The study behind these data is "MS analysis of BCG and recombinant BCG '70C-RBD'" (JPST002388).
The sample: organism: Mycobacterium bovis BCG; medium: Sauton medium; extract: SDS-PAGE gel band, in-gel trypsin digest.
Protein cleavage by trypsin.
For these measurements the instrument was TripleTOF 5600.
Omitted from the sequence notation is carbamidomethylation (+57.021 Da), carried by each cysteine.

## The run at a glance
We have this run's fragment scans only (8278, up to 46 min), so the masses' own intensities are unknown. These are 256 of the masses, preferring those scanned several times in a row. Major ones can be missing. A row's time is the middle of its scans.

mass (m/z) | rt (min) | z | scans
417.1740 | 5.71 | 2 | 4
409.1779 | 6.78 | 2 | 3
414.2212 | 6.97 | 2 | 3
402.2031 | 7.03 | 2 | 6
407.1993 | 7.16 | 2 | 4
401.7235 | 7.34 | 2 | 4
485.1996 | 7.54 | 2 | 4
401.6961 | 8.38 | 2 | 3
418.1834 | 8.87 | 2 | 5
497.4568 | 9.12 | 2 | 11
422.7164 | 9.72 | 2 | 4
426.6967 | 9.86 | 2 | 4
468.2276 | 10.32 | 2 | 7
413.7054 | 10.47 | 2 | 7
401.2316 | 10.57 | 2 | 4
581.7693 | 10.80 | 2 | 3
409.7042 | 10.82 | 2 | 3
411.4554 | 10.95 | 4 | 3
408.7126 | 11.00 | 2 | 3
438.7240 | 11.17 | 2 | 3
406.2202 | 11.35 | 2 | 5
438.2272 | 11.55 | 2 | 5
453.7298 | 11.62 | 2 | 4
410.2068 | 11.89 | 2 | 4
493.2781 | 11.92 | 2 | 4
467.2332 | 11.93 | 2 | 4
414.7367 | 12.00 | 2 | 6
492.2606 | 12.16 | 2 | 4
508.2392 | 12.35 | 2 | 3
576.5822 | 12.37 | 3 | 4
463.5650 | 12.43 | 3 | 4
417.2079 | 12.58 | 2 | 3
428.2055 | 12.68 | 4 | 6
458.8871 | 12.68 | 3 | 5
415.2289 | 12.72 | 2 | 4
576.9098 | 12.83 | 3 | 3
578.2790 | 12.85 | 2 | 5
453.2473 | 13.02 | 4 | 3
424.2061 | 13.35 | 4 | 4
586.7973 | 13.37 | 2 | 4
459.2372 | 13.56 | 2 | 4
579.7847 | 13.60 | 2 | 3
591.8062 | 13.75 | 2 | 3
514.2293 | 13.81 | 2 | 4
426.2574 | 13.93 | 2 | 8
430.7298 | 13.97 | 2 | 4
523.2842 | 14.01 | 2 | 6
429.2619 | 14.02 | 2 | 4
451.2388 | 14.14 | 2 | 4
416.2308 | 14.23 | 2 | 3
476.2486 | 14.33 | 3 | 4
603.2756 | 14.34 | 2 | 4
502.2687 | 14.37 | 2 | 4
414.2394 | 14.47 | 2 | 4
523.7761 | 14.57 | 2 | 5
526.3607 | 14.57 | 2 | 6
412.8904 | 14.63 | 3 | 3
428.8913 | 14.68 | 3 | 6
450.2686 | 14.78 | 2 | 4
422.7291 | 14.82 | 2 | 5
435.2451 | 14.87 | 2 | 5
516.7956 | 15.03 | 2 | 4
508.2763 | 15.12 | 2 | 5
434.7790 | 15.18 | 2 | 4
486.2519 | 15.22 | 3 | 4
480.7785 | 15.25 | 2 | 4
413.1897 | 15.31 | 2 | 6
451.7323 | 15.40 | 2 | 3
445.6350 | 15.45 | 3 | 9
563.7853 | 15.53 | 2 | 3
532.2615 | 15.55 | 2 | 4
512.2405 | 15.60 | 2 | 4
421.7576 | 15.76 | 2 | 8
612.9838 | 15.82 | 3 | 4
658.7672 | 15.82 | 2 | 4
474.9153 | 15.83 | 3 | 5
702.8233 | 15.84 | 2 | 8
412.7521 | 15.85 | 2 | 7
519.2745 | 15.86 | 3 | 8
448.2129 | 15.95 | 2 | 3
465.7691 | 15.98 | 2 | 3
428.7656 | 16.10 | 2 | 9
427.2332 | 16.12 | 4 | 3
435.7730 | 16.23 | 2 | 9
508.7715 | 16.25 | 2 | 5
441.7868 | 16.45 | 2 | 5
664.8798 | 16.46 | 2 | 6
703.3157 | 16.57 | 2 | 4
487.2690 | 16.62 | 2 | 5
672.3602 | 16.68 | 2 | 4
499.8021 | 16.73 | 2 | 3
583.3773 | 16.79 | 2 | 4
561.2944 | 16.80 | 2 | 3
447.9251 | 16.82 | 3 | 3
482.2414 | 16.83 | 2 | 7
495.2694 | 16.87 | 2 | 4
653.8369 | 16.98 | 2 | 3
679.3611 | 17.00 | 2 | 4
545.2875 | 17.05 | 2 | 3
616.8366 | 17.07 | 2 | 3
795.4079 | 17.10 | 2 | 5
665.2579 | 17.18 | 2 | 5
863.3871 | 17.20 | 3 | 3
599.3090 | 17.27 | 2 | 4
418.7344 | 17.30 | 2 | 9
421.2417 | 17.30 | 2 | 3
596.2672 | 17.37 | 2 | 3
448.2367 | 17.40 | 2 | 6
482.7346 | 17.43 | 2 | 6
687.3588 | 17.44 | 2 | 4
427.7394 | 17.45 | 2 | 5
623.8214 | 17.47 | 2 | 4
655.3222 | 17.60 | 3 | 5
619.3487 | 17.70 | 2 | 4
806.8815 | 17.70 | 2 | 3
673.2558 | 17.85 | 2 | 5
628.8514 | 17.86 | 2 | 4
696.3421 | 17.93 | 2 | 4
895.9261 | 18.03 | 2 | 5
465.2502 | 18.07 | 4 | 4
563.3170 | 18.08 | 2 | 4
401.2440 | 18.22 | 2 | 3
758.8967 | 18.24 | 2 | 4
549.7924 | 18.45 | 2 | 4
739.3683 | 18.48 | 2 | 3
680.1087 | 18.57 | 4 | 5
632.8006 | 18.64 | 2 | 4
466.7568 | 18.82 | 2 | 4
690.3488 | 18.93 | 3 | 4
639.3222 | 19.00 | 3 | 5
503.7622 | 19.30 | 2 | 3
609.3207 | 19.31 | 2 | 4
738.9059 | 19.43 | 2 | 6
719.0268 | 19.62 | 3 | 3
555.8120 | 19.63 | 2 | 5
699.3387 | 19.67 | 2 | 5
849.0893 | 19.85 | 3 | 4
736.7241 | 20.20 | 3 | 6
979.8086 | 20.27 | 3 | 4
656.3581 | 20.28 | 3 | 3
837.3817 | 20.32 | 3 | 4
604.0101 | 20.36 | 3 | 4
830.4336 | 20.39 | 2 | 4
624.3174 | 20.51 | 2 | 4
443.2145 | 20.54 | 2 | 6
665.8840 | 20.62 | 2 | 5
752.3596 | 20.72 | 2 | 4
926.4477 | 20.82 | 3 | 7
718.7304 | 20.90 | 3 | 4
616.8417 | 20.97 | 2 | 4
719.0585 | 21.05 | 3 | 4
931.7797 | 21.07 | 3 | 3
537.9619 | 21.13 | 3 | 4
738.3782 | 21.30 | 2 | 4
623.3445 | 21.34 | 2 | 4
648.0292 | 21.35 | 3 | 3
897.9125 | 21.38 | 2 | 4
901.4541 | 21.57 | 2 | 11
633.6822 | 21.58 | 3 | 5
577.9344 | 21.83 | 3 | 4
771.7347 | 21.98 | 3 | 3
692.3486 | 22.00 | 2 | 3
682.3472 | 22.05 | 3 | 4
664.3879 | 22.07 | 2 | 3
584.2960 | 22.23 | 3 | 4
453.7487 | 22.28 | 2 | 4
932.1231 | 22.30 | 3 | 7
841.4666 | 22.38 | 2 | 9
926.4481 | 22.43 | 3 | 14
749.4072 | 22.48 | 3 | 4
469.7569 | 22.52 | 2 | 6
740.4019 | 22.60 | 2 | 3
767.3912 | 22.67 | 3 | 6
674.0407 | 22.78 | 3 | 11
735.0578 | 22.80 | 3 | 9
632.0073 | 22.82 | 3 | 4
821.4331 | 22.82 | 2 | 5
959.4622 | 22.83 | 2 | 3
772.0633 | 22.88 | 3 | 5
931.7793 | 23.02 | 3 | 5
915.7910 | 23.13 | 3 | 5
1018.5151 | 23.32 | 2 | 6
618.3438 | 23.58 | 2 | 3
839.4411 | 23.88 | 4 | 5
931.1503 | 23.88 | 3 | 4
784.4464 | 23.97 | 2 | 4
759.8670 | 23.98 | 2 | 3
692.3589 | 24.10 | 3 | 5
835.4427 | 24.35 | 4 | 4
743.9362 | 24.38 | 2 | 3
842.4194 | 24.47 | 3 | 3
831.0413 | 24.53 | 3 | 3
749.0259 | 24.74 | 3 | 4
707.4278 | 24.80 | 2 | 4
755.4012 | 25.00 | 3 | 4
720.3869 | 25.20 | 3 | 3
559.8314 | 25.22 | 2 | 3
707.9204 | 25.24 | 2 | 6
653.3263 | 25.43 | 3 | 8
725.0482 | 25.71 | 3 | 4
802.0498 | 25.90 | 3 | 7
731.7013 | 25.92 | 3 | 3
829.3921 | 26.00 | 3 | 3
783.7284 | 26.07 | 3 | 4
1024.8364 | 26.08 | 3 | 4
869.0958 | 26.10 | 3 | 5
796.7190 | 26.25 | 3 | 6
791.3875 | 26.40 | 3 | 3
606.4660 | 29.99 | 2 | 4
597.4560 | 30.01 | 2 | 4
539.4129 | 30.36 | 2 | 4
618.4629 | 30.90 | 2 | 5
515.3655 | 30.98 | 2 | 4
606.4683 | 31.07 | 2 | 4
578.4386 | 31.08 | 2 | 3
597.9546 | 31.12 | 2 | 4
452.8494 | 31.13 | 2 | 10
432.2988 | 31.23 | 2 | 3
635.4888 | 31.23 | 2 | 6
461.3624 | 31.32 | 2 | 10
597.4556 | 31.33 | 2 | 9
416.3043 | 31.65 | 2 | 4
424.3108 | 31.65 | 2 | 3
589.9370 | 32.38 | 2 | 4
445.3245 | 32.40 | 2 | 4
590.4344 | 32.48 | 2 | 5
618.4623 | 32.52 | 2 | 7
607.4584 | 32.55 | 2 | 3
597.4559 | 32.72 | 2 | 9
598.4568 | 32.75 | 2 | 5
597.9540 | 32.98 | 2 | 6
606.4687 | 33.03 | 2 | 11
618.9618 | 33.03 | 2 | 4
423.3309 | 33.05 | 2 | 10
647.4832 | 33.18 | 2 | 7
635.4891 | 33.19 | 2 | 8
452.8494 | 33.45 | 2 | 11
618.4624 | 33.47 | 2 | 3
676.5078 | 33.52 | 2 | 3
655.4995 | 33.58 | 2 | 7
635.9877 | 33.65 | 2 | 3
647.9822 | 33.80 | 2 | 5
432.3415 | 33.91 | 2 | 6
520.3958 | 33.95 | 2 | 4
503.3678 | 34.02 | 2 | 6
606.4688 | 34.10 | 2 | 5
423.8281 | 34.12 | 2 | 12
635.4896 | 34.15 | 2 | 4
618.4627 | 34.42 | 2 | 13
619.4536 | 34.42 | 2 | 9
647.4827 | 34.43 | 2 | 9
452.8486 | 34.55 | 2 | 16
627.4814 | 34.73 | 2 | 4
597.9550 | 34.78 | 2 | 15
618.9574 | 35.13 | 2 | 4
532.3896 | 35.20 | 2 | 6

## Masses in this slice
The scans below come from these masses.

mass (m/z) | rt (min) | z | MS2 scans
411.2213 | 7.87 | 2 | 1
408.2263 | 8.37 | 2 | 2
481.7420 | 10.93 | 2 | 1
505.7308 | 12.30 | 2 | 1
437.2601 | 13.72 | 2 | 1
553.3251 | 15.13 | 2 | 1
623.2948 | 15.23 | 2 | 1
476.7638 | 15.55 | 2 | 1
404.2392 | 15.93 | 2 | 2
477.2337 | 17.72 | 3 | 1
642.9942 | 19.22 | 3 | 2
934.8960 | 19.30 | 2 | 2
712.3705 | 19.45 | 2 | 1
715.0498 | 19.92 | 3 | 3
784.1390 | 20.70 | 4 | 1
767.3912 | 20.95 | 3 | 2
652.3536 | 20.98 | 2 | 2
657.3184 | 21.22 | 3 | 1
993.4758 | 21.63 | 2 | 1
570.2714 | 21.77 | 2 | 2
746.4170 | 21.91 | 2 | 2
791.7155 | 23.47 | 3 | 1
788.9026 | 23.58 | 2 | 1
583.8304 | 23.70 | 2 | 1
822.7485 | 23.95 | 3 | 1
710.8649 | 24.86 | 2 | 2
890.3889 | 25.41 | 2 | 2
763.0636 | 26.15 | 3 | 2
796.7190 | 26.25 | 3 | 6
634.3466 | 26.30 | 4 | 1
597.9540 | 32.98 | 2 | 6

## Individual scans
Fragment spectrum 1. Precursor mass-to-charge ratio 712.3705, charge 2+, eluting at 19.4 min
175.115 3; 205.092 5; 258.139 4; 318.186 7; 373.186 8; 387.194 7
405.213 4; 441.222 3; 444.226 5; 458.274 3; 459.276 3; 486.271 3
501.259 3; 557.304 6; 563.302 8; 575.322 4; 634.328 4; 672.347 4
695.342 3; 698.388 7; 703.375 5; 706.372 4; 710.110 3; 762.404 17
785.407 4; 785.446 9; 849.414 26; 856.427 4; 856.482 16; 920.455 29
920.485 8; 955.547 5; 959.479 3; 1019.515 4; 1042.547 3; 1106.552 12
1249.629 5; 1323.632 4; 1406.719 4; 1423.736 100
Potential peptides: {"FGLSVASGAAM(+15.99)AAVR": 0.99}
Interpreted peaks:
* 175.115 = y1
* 563.302 = y5
* 634.328 = y6
* 762.404 = y8
* 849.414 = y9
* 920.455 = y10
* 1019.515 = y11
* 1106.552 = y12
* 205.092 = b2
* 318.186 = b3
* 405.213 = b4
* 575.322 = b6
* 1249.629 = b14
* 698.388 = y8-CH4SO
* 373.186 = y8-NH3++
* 501.259 = y11-H2O++
* 1042.547 = y12-CH4SO
* 387.194 = b4-H2O
* 486.271 = b5-H2O
* 557.304 = b6-H2O
* 703.375 = prec-H2O++
* 1423.736 = prec
* 258.139 = GLS internal

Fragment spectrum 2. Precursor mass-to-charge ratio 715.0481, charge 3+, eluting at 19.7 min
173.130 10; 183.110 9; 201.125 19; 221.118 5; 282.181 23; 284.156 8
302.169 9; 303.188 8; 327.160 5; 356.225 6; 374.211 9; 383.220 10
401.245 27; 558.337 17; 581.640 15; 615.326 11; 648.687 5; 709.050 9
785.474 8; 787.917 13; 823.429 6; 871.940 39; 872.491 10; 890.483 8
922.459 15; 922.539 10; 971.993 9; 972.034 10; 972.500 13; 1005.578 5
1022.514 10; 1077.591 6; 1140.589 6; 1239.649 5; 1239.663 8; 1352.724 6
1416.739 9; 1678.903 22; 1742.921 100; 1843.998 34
Potential peptides: {"VTVTPATGLYAM(+15.99)HQVLAAAGR": 0.99}
Interpreted peaks:
* 303.188 = y3
* 374.211 = y4
* 558.337 = y6
* 785.474 = y8
* 922.539 = y9
* 1140.589 = y11
* 1416.739 = y13
* 787.917 = y15++
* 823.429 = y16++
* 1742.921 = y17
* 871.940 = y17++
* 1843.998 = y18
* 922.459 = y18++
* 615.326 = y18+++
* 971.993 = y19++
* 1022.514 = y20++
* 201.125 = b2
* 401.245 = b4
* 1239.663 = y12-CH4SO
* 1678.903 = y17-CH4SO
* 890.483 = y18-CH4SO++
* 183.110 = b2-H2O
* 282.181 = b3-H2O
* 383.220 = b4-H2O
* 173.130 = a2
* 709.050 = prec-H2O+++
* 284.156 = TVT-H2O internal
* 302.169 = TVT internal
* 972.500 = y19++ isotope

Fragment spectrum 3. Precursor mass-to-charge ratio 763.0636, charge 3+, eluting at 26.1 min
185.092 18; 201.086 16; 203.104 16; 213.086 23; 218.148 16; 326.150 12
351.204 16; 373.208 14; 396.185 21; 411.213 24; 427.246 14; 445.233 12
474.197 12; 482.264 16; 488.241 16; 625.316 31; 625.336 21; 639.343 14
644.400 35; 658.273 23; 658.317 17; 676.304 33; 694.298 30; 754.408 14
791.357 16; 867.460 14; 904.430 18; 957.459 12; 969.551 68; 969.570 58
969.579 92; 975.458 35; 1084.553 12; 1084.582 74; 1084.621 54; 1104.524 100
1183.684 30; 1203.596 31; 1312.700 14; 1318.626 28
Potential peptides: {"TTAVM(+31.99)SAPLAEVDPDIAELLAK": 0.85}
Interpreted peaks:
* 218.148 = y2
* 644.400 = y6
* 969.570 = y9
* 1084.582 = y10
* 1183.684 = y11
* 1312.700 = y12
* 203.104 = b2
* 373.208 = b4
* 694.298 = b7
* 791.357 = b8
* 904.430 = b9
* 975.458 = b10
* 1104.524 = b11
* 1203.596 = b12
* 1318.626 = b13
* 867.460 = y17-H2O++
* 1084.553 = y21-H2O++
* 185.092 = b2-H2O
* 676.304 = b7-H2O
* 957.459 = b10-H2O
* 201.086 = AE internal
* 213.086 = DP internal
* 625.316 = PLAEVD internal
* 639.343 = PDIAEL internal

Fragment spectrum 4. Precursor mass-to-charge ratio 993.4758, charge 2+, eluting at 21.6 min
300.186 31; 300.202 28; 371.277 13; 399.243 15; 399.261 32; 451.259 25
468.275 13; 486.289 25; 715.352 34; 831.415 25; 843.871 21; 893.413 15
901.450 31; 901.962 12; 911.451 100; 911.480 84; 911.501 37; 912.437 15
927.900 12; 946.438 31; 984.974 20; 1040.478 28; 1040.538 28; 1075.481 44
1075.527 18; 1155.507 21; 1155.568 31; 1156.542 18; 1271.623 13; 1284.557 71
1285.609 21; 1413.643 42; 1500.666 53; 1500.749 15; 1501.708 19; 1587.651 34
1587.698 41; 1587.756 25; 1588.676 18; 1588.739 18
Potential peptides: {"SLVVSSEEDEPVTM(+31.99)YLR": 0.90}
Interpreted peaks:
* 451.259 = y3
* 715.352 = y5
* 911.480 = y7
* 1040.538 = y8
* 1155.507 = y9
* 1284.557 = y10
* 1413.643 = y11
* 1500.666 = y12
* 1587.698 = y13
* 843.871 = y14++
* 893.413 = y15++
* 300.186 = b3
* 399.261 = b4
* 486.289 = b5
* 831.415 = b8
* 946.438 = b9
* 1075.481 = b10
* 1271.623 = b12
* 468.275 = b5-H2O
* 984.974 = prec-NH3++
* 1588.676 = y13 isotope

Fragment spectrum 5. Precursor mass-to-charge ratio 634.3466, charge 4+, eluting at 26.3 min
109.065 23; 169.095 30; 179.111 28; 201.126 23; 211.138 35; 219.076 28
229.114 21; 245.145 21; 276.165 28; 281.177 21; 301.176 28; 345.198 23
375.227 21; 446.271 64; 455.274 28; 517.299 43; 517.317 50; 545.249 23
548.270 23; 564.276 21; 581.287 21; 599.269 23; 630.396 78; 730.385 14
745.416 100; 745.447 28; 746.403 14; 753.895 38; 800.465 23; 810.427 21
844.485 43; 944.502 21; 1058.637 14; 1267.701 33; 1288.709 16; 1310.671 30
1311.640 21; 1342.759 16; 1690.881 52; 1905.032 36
Potential peptides: {"M(+15.99)ASSAVPEALHSIPVIAVDIAAVTR": 0.99}
Interpreted peaks:
* 276.165 = y2
* 375.227 = y3
* 446.271 = y4
* 517.317 = y5
* 630.396 = y6
* 745.416 = y7
* 844.485 = y8
* 219.076 = b2
* 599.269 = b12++
* 1310.671 = b13
* 753.895 = b15++
* 810.427 = b16++
* 1690.881 = b17
* 1905.032 = b19
* 179.111 = y3-H2O++
* 545.249 = b6-H2O
* 201.126 = SI internal
* 229.114 = DI internal

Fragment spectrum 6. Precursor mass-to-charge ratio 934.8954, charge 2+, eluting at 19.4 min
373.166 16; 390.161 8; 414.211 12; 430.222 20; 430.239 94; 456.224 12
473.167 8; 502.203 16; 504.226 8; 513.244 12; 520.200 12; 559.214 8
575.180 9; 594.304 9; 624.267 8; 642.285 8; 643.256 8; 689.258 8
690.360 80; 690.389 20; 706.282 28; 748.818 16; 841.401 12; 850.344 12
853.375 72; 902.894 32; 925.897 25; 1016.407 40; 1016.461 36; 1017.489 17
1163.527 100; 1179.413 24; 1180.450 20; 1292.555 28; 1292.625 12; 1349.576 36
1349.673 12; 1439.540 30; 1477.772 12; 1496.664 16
Potential peptides: {"LGSDM(+15.99)GEFYM(+31.99)PYPGTR": 0.90}
Interpreted peaks:
* 430.239 = y4
* 690.360 = y6
* 853.375 = y7
* 1016.461 = y8
* 1163.527 = y9
* 1292.555 = y10
* 1349.576 = y11
* 1496.664 = y12
* 748.818 = y12++
* 373.166 = b4
* 520.200 = b5
* 706.282 = b7
* 1016.407 = b9
* 1179.413 = b10
* 1439.540 = b12
* 502.203 = b5-H2O
* 559.214 = b6-H2O
* 902.894 = prec-CH4SO++
* 925.897 = prec-H2O++

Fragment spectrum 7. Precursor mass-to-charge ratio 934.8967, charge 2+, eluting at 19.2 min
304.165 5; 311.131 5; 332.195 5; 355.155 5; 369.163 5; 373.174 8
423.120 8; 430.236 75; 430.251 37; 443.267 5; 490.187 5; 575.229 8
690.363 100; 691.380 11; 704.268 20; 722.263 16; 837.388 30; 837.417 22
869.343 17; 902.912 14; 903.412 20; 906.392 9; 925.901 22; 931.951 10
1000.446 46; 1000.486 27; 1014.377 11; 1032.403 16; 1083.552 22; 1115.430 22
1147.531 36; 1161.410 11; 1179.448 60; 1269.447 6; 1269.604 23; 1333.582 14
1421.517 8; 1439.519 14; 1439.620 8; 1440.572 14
Potential peptides: {"LGSDM(+31.99)GEFYM(+15.99)PYPGTR": 0.40}
Interpreted peaks:
* 430.236 = y4
* 690.363 = y6
* 837.388 = y7
* 1000.446 = y8
* 1147.531 = y9
* 1333.582 = y11
* 373.174 = b4
* 722.263 = b7
* 869.343 = b8
* 1032.403 = b9
* 1179.448 = b10
* 1439.519 = b12
* 1269.604 = y11-CH4SO
* 355.155 = b4-H2O
* 575.229 = b6-H2O
* 704.268 = b7-H2O
* 1014.377 = b9-H2O
* 1115.430 = b10-CH4SO
* 1161.410 = b10-H2O
* 1421.517 = b12-H2O
* 925.901 = prec-H2O++
* 423.120 = GSDM(+31.99) internal

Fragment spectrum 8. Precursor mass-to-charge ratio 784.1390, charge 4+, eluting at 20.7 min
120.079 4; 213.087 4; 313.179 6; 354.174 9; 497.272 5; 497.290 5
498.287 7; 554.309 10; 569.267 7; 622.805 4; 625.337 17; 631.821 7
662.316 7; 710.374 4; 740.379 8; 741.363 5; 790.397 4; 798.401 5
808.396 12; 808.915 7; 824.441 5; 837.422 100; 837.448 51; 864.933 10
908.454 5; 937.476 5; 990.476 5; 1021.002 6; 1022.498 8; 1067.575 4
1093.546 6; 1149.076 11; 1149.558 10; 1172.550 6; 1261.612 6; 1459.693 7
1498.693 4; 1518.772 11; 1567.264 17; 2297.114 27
Potential peptides: {"FSDPSKPN(+0.98)GQIWTGVIGSPAANAPDAGPPQR": 0.80}
Interpreted peaks:
* 497.290 = y4
* 554.309 = y5
* 625.337 = y6
* 313.179 = y6++
* 740.379 = y7
* 837.422 = y8
* 908.454 = y9
* 1022.498 = y10
* 1093.546 = y11
* 1261.612 = y13
* 1518.772 = y16
* 662.316 = b6
* 1172.550 = b11
* 1459.693 = b13
* 808.396 = b15++
* 864.933 = b16++
* 1021.002 = b20++
* 2297.114 = b23
* 1149.076 = b23++
* 622.805 = y13-NH3++
* 741.363 = b7-H2O
* 1498.693 = b14-H2O
* 1567.264 = prec++
* 213.087 = DP internal
* 354.174 = PAAN internal
* 120.079 = immonium F

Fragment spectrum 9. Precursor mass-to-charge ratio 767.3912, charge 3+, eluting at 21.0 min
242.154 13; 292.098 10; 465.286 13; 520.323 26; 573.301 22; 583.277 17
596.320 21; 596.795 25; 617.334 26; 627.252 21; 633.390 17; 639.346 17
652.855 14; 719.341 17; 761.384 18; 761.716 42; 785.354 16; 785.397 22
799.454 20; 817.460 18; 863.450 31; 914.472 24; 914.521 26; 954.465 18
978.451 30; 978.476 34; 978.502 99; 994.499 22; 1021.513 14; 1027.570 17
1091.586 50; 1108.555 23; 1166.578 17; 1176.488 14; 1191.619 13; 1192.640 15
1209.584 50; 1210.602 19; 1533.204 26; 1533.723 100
Potential peptides: not identified

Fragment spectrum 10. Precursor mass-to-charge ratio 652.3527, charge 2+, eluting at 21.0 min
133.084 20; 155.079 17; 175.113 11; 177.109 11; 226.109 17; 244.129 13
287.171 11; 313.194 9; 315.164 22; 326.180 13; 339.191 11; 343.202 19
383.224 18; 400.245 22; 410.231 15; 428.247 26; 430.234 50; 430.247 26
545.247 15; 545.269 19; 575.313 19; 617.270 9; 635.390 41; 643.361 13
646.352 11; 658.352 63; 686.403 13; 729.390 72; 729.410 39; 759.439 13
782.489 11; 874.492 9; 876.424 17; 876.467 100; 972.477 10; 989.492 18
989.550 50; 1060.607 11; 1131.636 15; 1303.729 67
Potential peptides: {"ATAALFALDSPAR": 0.99}
Interpreted peaks:
* 175.113 = y1
* 343.202 = y3
* 430.247 = y4
* 545.269 = y5
* 658.352 = y6
* 729.390 = y7
* 876.467 = y8
* 989.550 = y9
* 1060.607 = y10
* 1131.636 = y11
* 244.129 = b3
* 315.164 = b4
* 428.247 = b5
* 575.313 = b6
* 646.352 = b7
* 759.439 = b8
* 874.492 = b9
* 326.180 = y3-NH3
* 430.234 = y8-NH3++
* 972.477 = y9-NH3
* 155.079 = b2-H2O
* 410.231 = b5-H2O
* 287.171 = a4
* 643.361 = prec-H2O++

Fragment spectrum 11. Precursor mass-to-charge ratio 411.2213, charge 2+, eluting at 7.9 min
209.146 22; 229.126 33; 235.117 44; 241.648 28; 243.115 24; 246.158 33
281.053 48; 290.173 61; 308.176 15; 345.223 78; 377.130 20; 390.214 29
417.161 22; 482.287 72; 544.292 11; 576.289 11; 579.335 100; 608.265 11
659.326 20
Potential peptides: {"AGNPHVAR": 0.99}
Interpreted peaks:
* 246.158 = y2
* 345.223 = y3
* 482.287 = y4
* 241.648 = y4++
* 579.335 = y5
* 290.173 = y5++
* 243.115 = b3
* 576.289 = b6
* 229.126 = y2-NH3
* 235.117 = PH internal
* 308.176 = HVA internal

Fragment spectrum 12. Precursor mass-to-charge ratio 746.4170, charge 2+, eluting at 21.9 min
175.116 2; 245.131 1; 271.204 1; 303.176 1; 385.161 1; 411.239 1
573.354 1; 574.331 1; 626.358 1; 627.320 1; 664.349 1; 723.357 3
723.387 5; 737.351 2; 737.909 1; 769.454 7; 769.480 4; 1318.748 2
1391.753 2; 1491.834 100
Potential peptides: {"(-17.03)-QVAGLRDPVGEVLR": 0.60}
Interpreted peaks:
* 175.116 = y1
* 573.354 = y5
* 769.454 = y7
* 723.387 = b7
* 737.909 = prec-NH3++
* 1491.834 = prec

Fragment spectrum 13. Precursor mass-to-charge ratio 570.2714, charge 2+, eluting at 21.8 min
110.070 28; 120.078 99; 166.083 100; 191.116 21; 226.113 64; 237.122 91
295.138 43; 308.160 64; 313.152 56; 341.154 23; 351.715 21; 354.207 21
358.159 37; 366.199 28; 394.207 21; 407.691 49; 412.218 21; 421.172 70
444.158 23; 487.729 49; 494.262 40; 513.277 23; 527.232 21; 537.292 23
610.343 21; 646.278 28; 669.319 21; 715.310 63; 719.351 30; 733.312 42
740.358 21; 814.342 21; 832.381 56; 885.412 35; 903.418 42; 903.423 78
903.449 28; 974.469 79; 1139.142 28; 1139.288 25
Potential peptides: {"FSADPQSVAAF": 0.99}
Interpreted peaks:
* 166.083 = y1
* 237.122 = y2
* 308.160 = y3
* 494.262 = y5
* 719.351 = y7
* 421.172 = b4
* 646.278 = b6
* 733.312 = b7
* 832.381 = b8
* 903.423 = b9
* 974.469 = b10
* 715.310 = b7-H2O
* 885.412 = b9-H2O
* 120.078 = a1
* 295.138 = PQS-H2O internal
* 313.152 = PQS internal
* 412.218 = PQSV internal

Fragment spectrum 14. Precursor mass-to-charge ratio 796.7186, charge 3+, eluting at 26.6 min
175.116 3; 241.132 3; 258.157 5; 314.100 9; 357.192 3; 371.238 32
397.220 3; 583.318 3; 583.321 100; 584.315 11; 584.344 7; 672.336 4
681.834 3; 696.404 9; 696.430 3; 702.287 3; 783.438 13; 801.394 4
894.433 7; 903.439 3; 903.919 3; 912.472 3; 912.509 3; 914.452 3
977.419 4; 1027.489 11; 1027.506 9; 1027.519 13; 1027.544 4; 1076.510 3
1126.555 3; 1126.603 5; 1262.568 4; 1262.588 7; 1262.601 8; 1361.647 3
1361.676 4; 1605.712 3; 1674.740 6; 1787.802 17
Potential peptides: {"WVASVEELM(+31.99)NAVDESIPDPVR": 0.85}
Interpreted peaks:
* 175.116 = y1
* 371.238 = y3
* 583.321 = y5
* 696.404 = y6
* 783.438 = y7
* 912.472 = y8
* 1027.506 = y9
* 1126.555 = y10
* 357.192 = b3
* 672.336 = b6
* 801.394 = b7
* 914.452 = b8
* 1262.568 = b11
* 1361.647 = b12
* 1605.712 = b14
* 1674.740 = b15-H2O
* 1787.802 = b16-H2O
* 258.157 = a2
* 584.315 = y5 isotope

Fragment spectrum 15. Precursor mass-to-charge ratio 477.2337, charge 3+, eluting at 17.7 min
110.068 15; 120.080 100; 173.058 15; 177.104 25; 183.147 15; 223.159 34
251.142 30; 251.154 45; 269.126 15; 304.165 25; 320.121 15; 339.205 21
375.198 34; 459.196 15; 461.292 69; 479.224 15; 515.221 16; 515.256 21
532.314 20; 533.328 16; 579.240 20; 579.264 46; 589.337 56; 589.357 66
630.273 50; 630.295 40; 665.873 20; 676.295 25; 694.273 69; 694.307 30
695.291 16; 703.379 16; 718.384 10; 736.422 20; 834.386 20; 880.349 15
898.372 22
Potential peptides: {"HLPLAGFDGM(+15.99)AER": 0.99}
Interpreted peaks:
* 304.165 = y2
* 375.198 = y3
* 579.264 = y5
* 694.273 = y6
* 898.372 = y8
* 251.154 = b2
* 461.292 = b4
* 532.314 = b5
* 589.337 = b6
* 736.422 = b7
* 515.256 = y5-CH4SO
* 630.295 = y6-CH4SO
* 676.295 = y6-H2O
* 834.386 = y8-CH4SO
* 880.349 = y8-H2O
* 718.384 = b7-H2O
* 110.068 = a1
* 223.159 = a2
* 173.058 = DG internal
* 320.121 = GFD internal
* 339.205 = PLAG internal
* 120.080 = immonium F

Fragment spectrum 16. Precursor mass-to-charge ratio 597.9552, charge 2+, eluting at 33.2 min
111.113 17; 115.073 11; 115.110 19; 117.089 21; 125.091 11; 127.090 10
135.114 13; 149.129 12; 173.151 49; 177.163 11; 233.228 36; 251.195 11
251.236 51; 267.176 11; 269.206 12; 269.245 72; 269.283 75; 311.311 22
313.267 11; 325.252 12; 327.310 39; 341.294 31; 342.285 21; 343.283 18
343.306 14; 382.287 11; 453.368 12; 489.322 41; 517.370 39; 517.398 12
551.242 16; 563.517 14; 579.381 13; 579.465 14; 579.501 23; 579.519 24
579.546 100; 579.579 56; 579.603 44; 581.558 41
Potential peptides: none found

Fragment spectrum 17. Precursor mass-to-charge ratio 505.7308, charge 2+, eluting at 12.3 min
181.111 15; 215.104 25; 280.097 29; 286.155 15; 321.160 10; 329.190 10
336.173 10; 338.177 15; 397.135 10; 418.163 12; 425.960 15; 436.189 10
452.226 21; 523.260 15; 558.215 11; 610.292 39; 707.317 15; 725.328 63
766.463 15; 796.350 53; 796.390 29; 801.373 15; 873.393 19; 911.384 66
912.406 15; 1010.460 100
Potential peptides: {"VDADSANYR": 0.99}
Interpreted peaks:
* 338.177 = y2
* 452.226 = y3
* 523.260 = y4
* 610.292 = y5
* 725.328 = y6
* 796.350 = y7
* 911.384 = y8
* 215.104 = b2
* 321.160 = y2-NH3
* 707.317 = y6-H2O
* 1010.460 = prec
* 436.189 = SANY internal

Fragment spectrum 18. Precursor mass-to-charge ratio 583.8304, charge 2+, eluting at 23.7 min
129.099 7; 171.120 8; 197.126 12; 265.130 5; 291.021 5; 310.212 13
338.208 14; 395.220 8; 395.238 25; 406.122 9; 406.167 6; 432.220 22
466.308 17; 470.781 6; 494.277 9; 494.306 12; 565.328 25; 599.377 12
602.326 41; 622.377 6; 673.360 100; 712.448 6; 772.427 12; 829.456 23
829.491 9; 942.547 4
Potential peptides: {"(-17.03)-QLIGVAGLGAER": 0.99}
Interpreted peaks:
* 432.220 = y4
* 602.326 = y6
* 673.360 = y7
* 772.427 = y8
* 829.456 = y9
* 942.547 = y10
* 338.208 = b3
* 395.220 = b4
* 494.306 = b5
* 565.328 = b6
* 622.377 = b7
* 197.126 = a2
* 310.212 = a3
* 466.308 = a5

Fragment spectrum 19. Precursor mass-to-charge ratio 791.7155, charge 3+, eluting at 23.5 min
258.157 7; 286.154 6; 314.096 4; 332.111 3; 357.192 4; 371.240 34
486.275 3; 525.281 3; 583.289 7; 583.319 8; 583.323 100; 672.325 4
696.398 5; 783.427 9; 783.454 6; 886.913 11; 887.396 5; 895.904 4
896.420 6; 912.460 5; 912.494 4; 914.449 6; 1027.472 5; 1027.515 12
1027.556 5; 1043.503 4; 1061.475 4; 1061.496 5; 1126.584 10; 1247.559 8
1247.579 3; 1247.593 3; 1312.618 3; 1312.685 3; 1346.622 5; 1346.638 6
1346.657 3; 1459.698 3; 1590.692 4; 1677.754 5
Against scan 14, the neutral mass is about 15.01 Da lighter. Shared peaks include scan 14's b3, b6, b8, y3, y5, y6, y7 and y9. Moved by the same mass: that scan's b11 to 1247.559, b12 to 1346.622, b14 to 1590.692.
Potential peptides: {"WVASVEELM(+15.99)N(+0.98)AVDESIPDPVR": 0.95}
Interpreted peaks:
* 371.240 = y3
* 486.275 = y4
* 583.319 = y5
* 696.398 = y6
* 783.427 = y7
* 912.494 = y8
* 1027.515 = y9
* 1126.584 = y10
* 1312.618 = y12
* 1459.698 = y13
* 286.154 = b2
* 357.192 = b3
* 672.325 = b6
* 914.449 = b8
* 1061.496 = b9
* 1247.559 = b11
* 1346.622 = b12
* 1590.692 = b14
* 1677.754 = b15
* 525.281 = b5-H2O
* 896.420 = b8-H2O
* 1043.503 = b9-H2O
* 258.157 = a2
* 314.096 = DES-H2O internal
* 332.111 = DES internal

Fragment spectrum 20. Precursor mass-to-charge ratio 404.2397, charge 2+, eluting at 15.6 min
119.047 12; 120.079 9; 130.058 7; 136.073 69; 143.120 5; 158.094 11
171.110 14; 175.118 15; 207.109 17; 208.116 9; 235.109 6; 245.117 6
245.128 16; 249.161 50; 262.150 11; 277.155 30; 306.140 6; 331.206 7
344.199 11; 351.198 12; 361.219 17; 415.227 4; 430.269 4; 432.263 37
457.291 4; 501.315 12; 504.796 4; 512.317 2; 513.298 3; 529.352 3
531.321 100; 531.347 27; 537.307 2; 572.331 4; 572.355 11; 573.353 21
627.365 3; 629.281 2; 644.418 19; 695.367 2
Potential peptides: {"YLVAVSR": 0.99}
Interpreted peaks:
* 175.118 = y1
* 262.150 = y2
* 361.219 = y3
* 432.263 = y4
* 531.321 = y5
* 644.418 = y6
* 277.155 = b2
* 158.094 = y1-NH3
* 245.128 = y2-NH3
* 344.199 = y3-NH3
* 415.227 = y4-NH3
* 208.116 = y4-NH3++
* 513.298 = y5-H2O
* 627.365 = y6-NH3
* 249.161 = a2
* 143.120 = VA-CO internal
* 171.110 = VA internal
* 136.073 = immonium Y

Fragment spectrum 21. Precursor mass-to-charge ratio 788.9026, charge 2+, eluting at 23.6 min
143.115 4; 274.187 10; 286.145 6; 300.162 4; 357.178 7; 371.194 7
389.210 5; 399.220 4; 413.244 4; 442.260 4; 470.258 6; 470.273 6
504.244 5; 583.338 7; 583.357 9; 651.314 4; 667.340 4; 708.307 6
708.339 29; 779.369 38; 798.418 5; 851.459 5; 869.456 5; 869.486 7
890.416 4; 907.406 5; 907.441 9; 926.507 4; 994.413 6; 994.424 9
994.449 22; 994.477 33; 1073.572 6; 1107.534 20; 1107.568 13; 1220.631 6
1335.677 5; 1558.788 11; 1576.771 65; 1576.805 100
Potential peptides: {"AVADLLSQAGFDDVR": 0.99}
Interpreted peaks:
* 274.187 = y2
* 389.210 = y3
* 504.244 = y4
* 651.314 = y5
* 708.339 = y6
* 779.369 = y7
* 907.441 = y8
* 994.449 = y9
* 1107.534 = y10
* 1220.631 = y11
* 1335.677 = y12
* 357.178 = b4
* 470.258 = b5
* 583.338 = b6
* 798.418 = b8
* 869.486 = b9
* 926.507 = b10
* 1073.572 = b11
* 371.194 = y3-H2O
* 890.416 = y8-NH3
* 851.459 = b9-H2O
* 143.115 = a2
* 1576.805 = prec
* 286.145 = VAD internal
* 399.220 = VADL internal
* 413.244 = ADLL internal

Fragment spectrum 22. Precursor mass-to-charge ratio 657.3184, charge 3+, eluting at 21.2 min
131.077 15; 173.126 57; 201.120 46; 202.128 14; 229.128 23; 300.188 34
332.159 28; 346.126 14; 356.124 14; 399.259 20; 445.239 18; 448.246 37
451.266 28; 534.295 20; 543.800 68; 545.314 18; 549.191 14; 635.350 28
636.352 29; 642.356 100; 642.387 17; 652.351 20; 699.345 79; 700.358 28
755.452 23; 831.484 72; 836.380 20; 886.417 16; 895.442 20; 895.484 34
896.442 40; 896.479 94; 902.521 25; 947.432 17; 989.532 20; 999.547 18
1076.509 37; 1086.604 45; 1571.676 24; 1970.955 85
Against scan 4, the neutral mass is about 16.00 Da lighter. The peaks in common include that scan's b3, b4 and y3. Moved by the same mass: that scan's y5 to 699.345, y7 to 895.484, y13 to 1571.676.
Potential peptides: {"SLVVSSEEDEPVTM(+15.99)YLR": 0.90}
Interpreted peaks:
* 451.266 = y3
* 699.345 = y5
* 895.484 = y7
* 448.246 = y7++
* 1571.676 = y13
* 201.120 = b2
* 300.188 = b3
* 399.259 = b4
* 534.295 = y4-CH4SO
* 635.350 = y5-CH4SO
* 173.126 = a2
* 346.126 = SEE internal
* 700.358 = y5 isotope

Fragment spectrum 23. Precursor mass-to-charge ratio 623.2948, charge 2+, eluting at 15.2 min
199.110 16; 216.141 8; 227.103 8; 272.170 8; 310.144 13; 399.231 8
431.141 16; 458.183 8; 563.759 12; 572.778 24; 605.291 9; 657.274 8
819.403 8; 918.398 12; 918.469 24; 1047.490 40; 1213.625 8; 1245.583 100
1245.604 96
Potential peptides: {"TPEVDDEALEK": 0.98}
Interpreted peaks:
* 819.403 = y7
* 918.469 = y8
* 1047.490 = y9
* 572.778 = y10++
* 199.110 = b2
* 657.274 = b6
* 563.759 = y10-H2O++
* 310.144 = b3-H2O
* 1245.604 = prec
* 431.141 = DDEA internal

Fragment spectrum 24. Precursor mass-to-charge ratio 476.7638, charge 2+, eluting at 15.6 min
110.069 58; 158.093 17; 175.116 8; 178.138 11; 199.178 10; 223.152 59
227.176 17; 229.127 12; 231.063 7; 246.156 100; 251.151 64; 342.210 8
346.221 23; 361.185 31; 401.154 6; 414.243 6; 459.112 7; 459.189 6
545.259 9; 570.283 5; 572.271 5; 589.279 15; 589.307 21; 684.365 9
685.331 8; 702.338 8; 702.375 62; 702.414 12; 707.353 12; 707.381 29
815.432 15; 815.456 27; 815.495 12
Potential peptides: {"HLLLDDAR": 0.99}
Interpreted peaks:
* 175.116 = y1
* 246.156 = y2
* 361.185 = y3
* 589.307 = y5
* 702.375 = y6
* 815.456 = y7
* 251.151 = b2
* 707.381 = b6
* 158.093 = y1-NH3
* 229.127 = y2-NH3
* 459.189 = y4-NH3
* 572.271 = y5-NH3
* 684.365 = y6-H2O
* 685.331 = y6-NH3
* 346.221 = b3-H2O
* 223.152 = a2
* 199.178 = LL-CO internal
* 227.176 = LL internal
* 231.063 = DD internal
* 110.069 = immonium H

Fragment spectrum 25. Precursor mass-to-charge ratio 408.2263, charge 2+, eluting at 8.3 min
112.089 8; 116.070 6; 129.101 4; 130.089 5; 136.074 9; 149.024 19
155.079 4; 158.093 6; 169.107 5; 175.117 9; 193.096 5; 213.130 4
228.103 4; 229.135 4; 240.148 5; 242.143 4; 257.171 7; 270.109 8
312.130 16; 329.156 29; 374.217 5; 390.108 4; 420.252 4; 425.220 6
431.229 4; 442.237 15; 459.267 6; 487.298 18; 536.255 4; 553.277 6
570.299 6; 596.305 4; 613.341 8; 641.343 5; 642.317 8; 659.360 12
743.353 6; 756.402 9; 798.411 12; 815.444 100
Potential peptides: {"RGDLQAR": 0.99}
Interpreted peaks:
* 175.117 = y1
* 374.217 = y3
* 487.298 = y4
* 659.360 = y6
* 329.156 = b3
* 442.237 = b4
* 570.299 = b5
* 641.343 = b6
* 158.093 = y1-NH3
* 229.135 = y2-NH3
* 642.317 = y6-NH3
* 312.130 = b3-NH3
* 425.220 = b4-NH3
* 553.277 = b5-NH3
* 613.341 = a6
* 815.444 = prec
* 112.089 = immonium R-NH3

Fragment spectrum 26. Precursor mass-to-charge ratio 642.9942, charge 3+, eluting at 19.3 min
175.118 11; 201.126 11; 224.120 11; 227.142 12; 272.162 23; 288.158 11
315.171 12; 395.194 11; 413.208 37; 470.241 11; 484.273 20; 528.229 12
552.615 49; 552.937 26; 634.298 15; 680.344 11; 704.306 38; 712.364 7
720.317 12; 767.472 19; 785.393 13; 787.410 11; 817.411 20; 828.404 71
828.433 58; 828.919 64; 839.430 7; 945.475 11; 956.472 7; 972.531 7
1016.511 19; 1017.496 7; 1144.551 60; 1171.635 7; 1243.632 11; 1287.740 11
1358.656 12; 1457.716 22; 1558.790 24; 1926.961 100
Potential peptides: {"TGIPTVDVGAAQLAM(+31.99)HSAR": 0.90}
Interpreted peaks:
* 175.118 = y1
* 470.241 = y4
* 704.306 = y6
* 817.411 = y7
* 945.475 = y8
* 1016.511 = y9
* 1144.551 = y11
* 1243.632 = y12
* 1358.656 = y13
* 1558.790 = y15
* 828.404 = y16++
* 552.615 = y16+++
* 272.162 = b3
* 1457.716 = b15
* 315.171 = y3-H2O
* 1926.961 = prec
* 413.208 = PTVD internal
* 828.919 = y16++ isotope

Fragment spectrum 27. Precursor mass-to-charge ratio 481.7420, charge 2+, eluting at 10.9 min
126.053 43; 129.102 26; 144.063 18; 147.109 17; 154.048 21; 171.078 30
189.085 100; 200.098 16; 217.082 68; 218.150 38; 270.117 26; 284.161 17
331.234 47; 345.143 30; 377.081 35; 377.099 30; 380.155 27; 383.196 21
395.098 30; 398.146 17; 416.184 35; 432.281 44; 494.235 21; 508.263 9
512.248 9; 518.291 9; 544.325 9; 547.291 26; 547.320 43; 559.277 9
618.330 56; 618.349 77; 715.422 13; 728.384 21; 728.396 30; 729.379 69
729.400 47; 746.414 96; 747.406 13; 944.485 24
Potential peptides: {"SEQADTIAK": 0.99}
Interpreted peaks:
* 147.109 = y1
* 218.150 = y2
* 331.234 = y3
* 432.281 = y4
* 547.320 = y5
* 618.349 = y6
* 746.414 = y7
* 217.082 = b2
* 345.143 = b3
* 416.184 = b4
* 129.102 = y1-H2O
* 728.396 = y7-H2O
* 729.379 = y7-NH3
* 189.085 = a2
* 747.406 = y7 isotope

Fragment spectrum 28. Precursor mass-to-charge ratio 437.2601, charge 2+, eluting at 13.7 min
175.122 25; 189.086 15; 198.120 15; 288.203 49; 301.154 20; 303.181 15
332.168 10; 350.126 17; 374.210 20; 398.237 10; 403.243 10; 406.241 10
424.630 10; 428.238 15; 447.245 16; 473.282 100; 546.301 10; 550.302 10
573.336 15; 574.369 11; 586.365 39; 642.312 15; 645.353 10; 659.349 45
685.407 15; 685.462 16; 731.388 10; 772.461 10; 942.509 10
Potential peptides: {"TSVIVAGAR": 0.99}
Interpreted peaks:
* 175.122 = y1
* 303.181 = y3
* 374.210 = y4
* 473.282 = y5
* 586.365 = y6
* 685.462 = y7
* 772.461 = y8
* 189.086 = b2

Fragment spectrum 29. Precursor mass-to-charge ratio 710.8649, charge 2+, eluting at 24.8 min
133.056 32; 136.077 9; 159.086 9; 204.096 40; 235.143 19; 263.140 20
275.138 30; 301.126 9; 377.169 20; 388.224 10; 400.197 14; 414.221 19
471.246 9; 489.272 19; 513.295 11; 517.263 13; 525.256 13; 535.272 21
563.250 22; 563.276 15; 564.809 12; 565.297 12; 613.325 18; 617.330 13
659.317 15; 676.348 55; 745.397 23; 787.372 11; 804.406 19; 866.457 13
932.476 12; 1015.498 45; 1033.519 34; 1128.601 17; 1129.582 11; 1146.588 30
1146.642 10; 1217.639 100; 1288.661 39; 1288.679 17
Potential peptides: unknown

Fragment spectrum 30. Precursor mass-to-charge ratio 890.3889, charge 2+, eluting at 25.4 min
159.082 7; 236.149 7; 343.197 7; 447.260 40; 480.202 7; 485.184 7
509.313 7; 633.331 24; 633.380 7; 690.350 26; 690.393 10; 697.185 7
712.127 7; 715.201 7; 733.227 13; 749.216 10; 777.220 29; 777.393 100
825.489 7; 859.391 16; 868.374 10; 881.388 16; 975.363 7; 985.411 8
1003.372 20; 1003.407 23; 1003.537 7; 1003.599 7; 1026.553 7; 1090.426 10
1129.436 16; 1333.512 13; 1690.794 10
Potential peptides: no reliable match

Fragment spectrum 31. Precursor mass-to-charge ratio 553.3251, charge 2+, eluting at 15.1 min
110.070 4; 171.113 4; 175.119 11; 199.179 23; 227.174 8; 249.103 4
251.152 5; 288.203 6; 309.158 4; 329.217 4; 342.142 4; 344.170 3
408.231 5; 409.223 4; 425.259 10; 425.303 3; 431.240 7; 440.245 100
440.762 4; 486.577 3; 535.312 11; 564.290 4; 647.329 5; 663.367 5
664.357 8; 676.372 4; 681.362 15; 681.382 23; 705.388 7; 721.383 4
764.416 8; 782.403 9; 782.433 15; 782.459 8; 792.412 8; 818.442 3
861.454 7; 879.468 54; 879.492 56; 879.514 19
Potential peptides: {"LIPTQQHIR": 0.99}
Interpreted peaks:
* 175.119 = y1
* 288.203 = y2
* 782.433 = y6
* 879.468 = y7
* 440.245 = y7++
* 227.174 = b2
* 425.259 = b4
* 681.382 = b6
* 818.442 = b7
* 408.231 = y3-NH3
* 764.416 = y6-H2O
* 861.454 = y7-H2O
* 431.240 = y7-H2O++
* 535.312 = b5-H2O
* 663.367 = b6-H2O
* 664.357 = b6-NH3
* 199.179 = a2
* 251.152 = HI internal
* 110.070 = immonium H

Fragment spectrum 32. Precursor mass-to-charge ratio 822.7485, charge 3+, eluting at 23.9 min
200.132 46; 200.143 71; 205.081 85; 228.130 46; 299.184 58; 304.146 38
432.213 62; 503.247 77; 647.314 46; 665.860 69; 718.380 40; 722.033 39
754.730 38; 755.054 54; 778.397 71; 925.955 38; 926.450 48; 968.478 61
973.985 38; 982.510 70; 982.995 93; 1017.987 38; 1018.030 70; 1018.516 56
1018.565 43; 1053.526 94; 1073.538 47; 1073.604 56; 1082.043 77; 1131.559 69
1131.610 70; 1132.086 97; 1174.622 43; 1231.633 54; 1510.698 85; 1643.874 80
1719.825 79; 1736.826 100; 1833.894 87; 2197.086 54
Potential peptides: {"NLPAGHGLNAQTGVYEDLLAAGVAD": 0.99}
Interpreted peaks:
* 205.081 = y2
* 304.146 = y3
* 432.213 = y5
* 503.247 = y6
* 228.130 = b2
* 647.314 = b7
* 1073.538 = b11
* 1174.622 = b12
* 1231.633 = b13
* 665.860 = b14++
* 925.955 = b18++
* 982.510 = b19++
* 1018.030 = b20++
* 1053.526 = b21++
* 1082.043 = b22++
* 1131.559 = b23++
* 1719.825 = b17-H2O
* 1833.894 = b18-NH3
* 973.985 = b19-NH3++
* 200.143 = a2
* 926.450 = b18++ isotope
* 982.995 = b19++ isotope
* 1018.516 = b20++ isotope

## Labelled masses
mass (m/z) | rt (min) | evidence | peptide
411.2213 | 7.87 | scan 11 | AGNPHVAR
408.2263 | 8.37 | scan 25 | RGDLQAR
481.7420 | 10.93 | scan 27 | SEQADTIAK
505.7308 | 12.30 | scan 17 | VDADSANYR
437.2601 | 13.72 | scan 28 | TSVIVAGAR
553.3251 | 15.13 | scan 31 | LIPTQQHIR
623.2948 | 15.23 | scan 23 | TPEVDDEALEK
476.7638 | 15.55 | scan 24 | HLLLDDAR
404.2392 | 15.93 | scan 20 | YLVAVSR
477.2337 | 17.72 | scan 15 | HLPLAGFDGM(+15.99)AER
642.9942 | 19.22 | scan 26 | TGIPTVDVGAAQLAM(+31.99)HSAR
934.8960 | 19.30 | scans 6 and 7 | LGSDM(+15.99)GEFYM(+31.99)PYPGTR
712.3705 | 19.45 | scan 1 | FGLSVASGAAM(+15.99)AAVR
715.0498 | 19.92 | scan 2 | VTVTPATGLYAM(+15.99)HQVLAAAGR
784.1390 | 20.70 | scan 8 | FSDPSKPN(+0.98)GQIWTGVIGSPAANAPDAGPPQR (uncertain)
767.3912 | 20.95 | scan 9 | unknown
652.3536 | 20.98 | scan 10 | ATAALFALDSPAR
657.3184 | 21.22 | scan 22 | SLVVSSEEDEPVTM(+15.99)YLR
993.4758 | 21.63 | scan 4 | SLVVSSEEDEPVTM(+31.99)YLR
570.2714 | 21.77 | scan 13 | FSADPQSVAAF
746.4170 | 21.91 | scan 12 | (-17.03)-QVAGLRDPVGEVLR (uncertain)
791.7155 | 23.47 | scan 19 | WVASVEELM(+15.99)N(+0.98)AVDESIPDPVR
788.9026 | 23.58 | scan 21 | AVADLLSQAGFDDVR
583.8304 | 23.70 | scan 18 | (-17.03)-QLIGVAGLGAER
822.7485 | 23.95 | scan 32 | NLPAGHGLNAQTGVYEDLLAAGVAD
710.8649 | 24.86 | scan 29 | unknown
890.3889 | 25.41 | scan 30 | unknown
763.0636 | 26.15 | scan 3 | TTAVM(+31.99)SAPLAEVDPDIAELLAK
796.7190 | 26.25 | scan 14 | WVASVEELM(+31.99)NAVDESIPDPVR
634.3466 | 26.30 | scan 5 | M(+15.99)ASSAVPEALHSIPVIAVDIAAVTR
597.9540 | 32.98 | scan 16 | unknown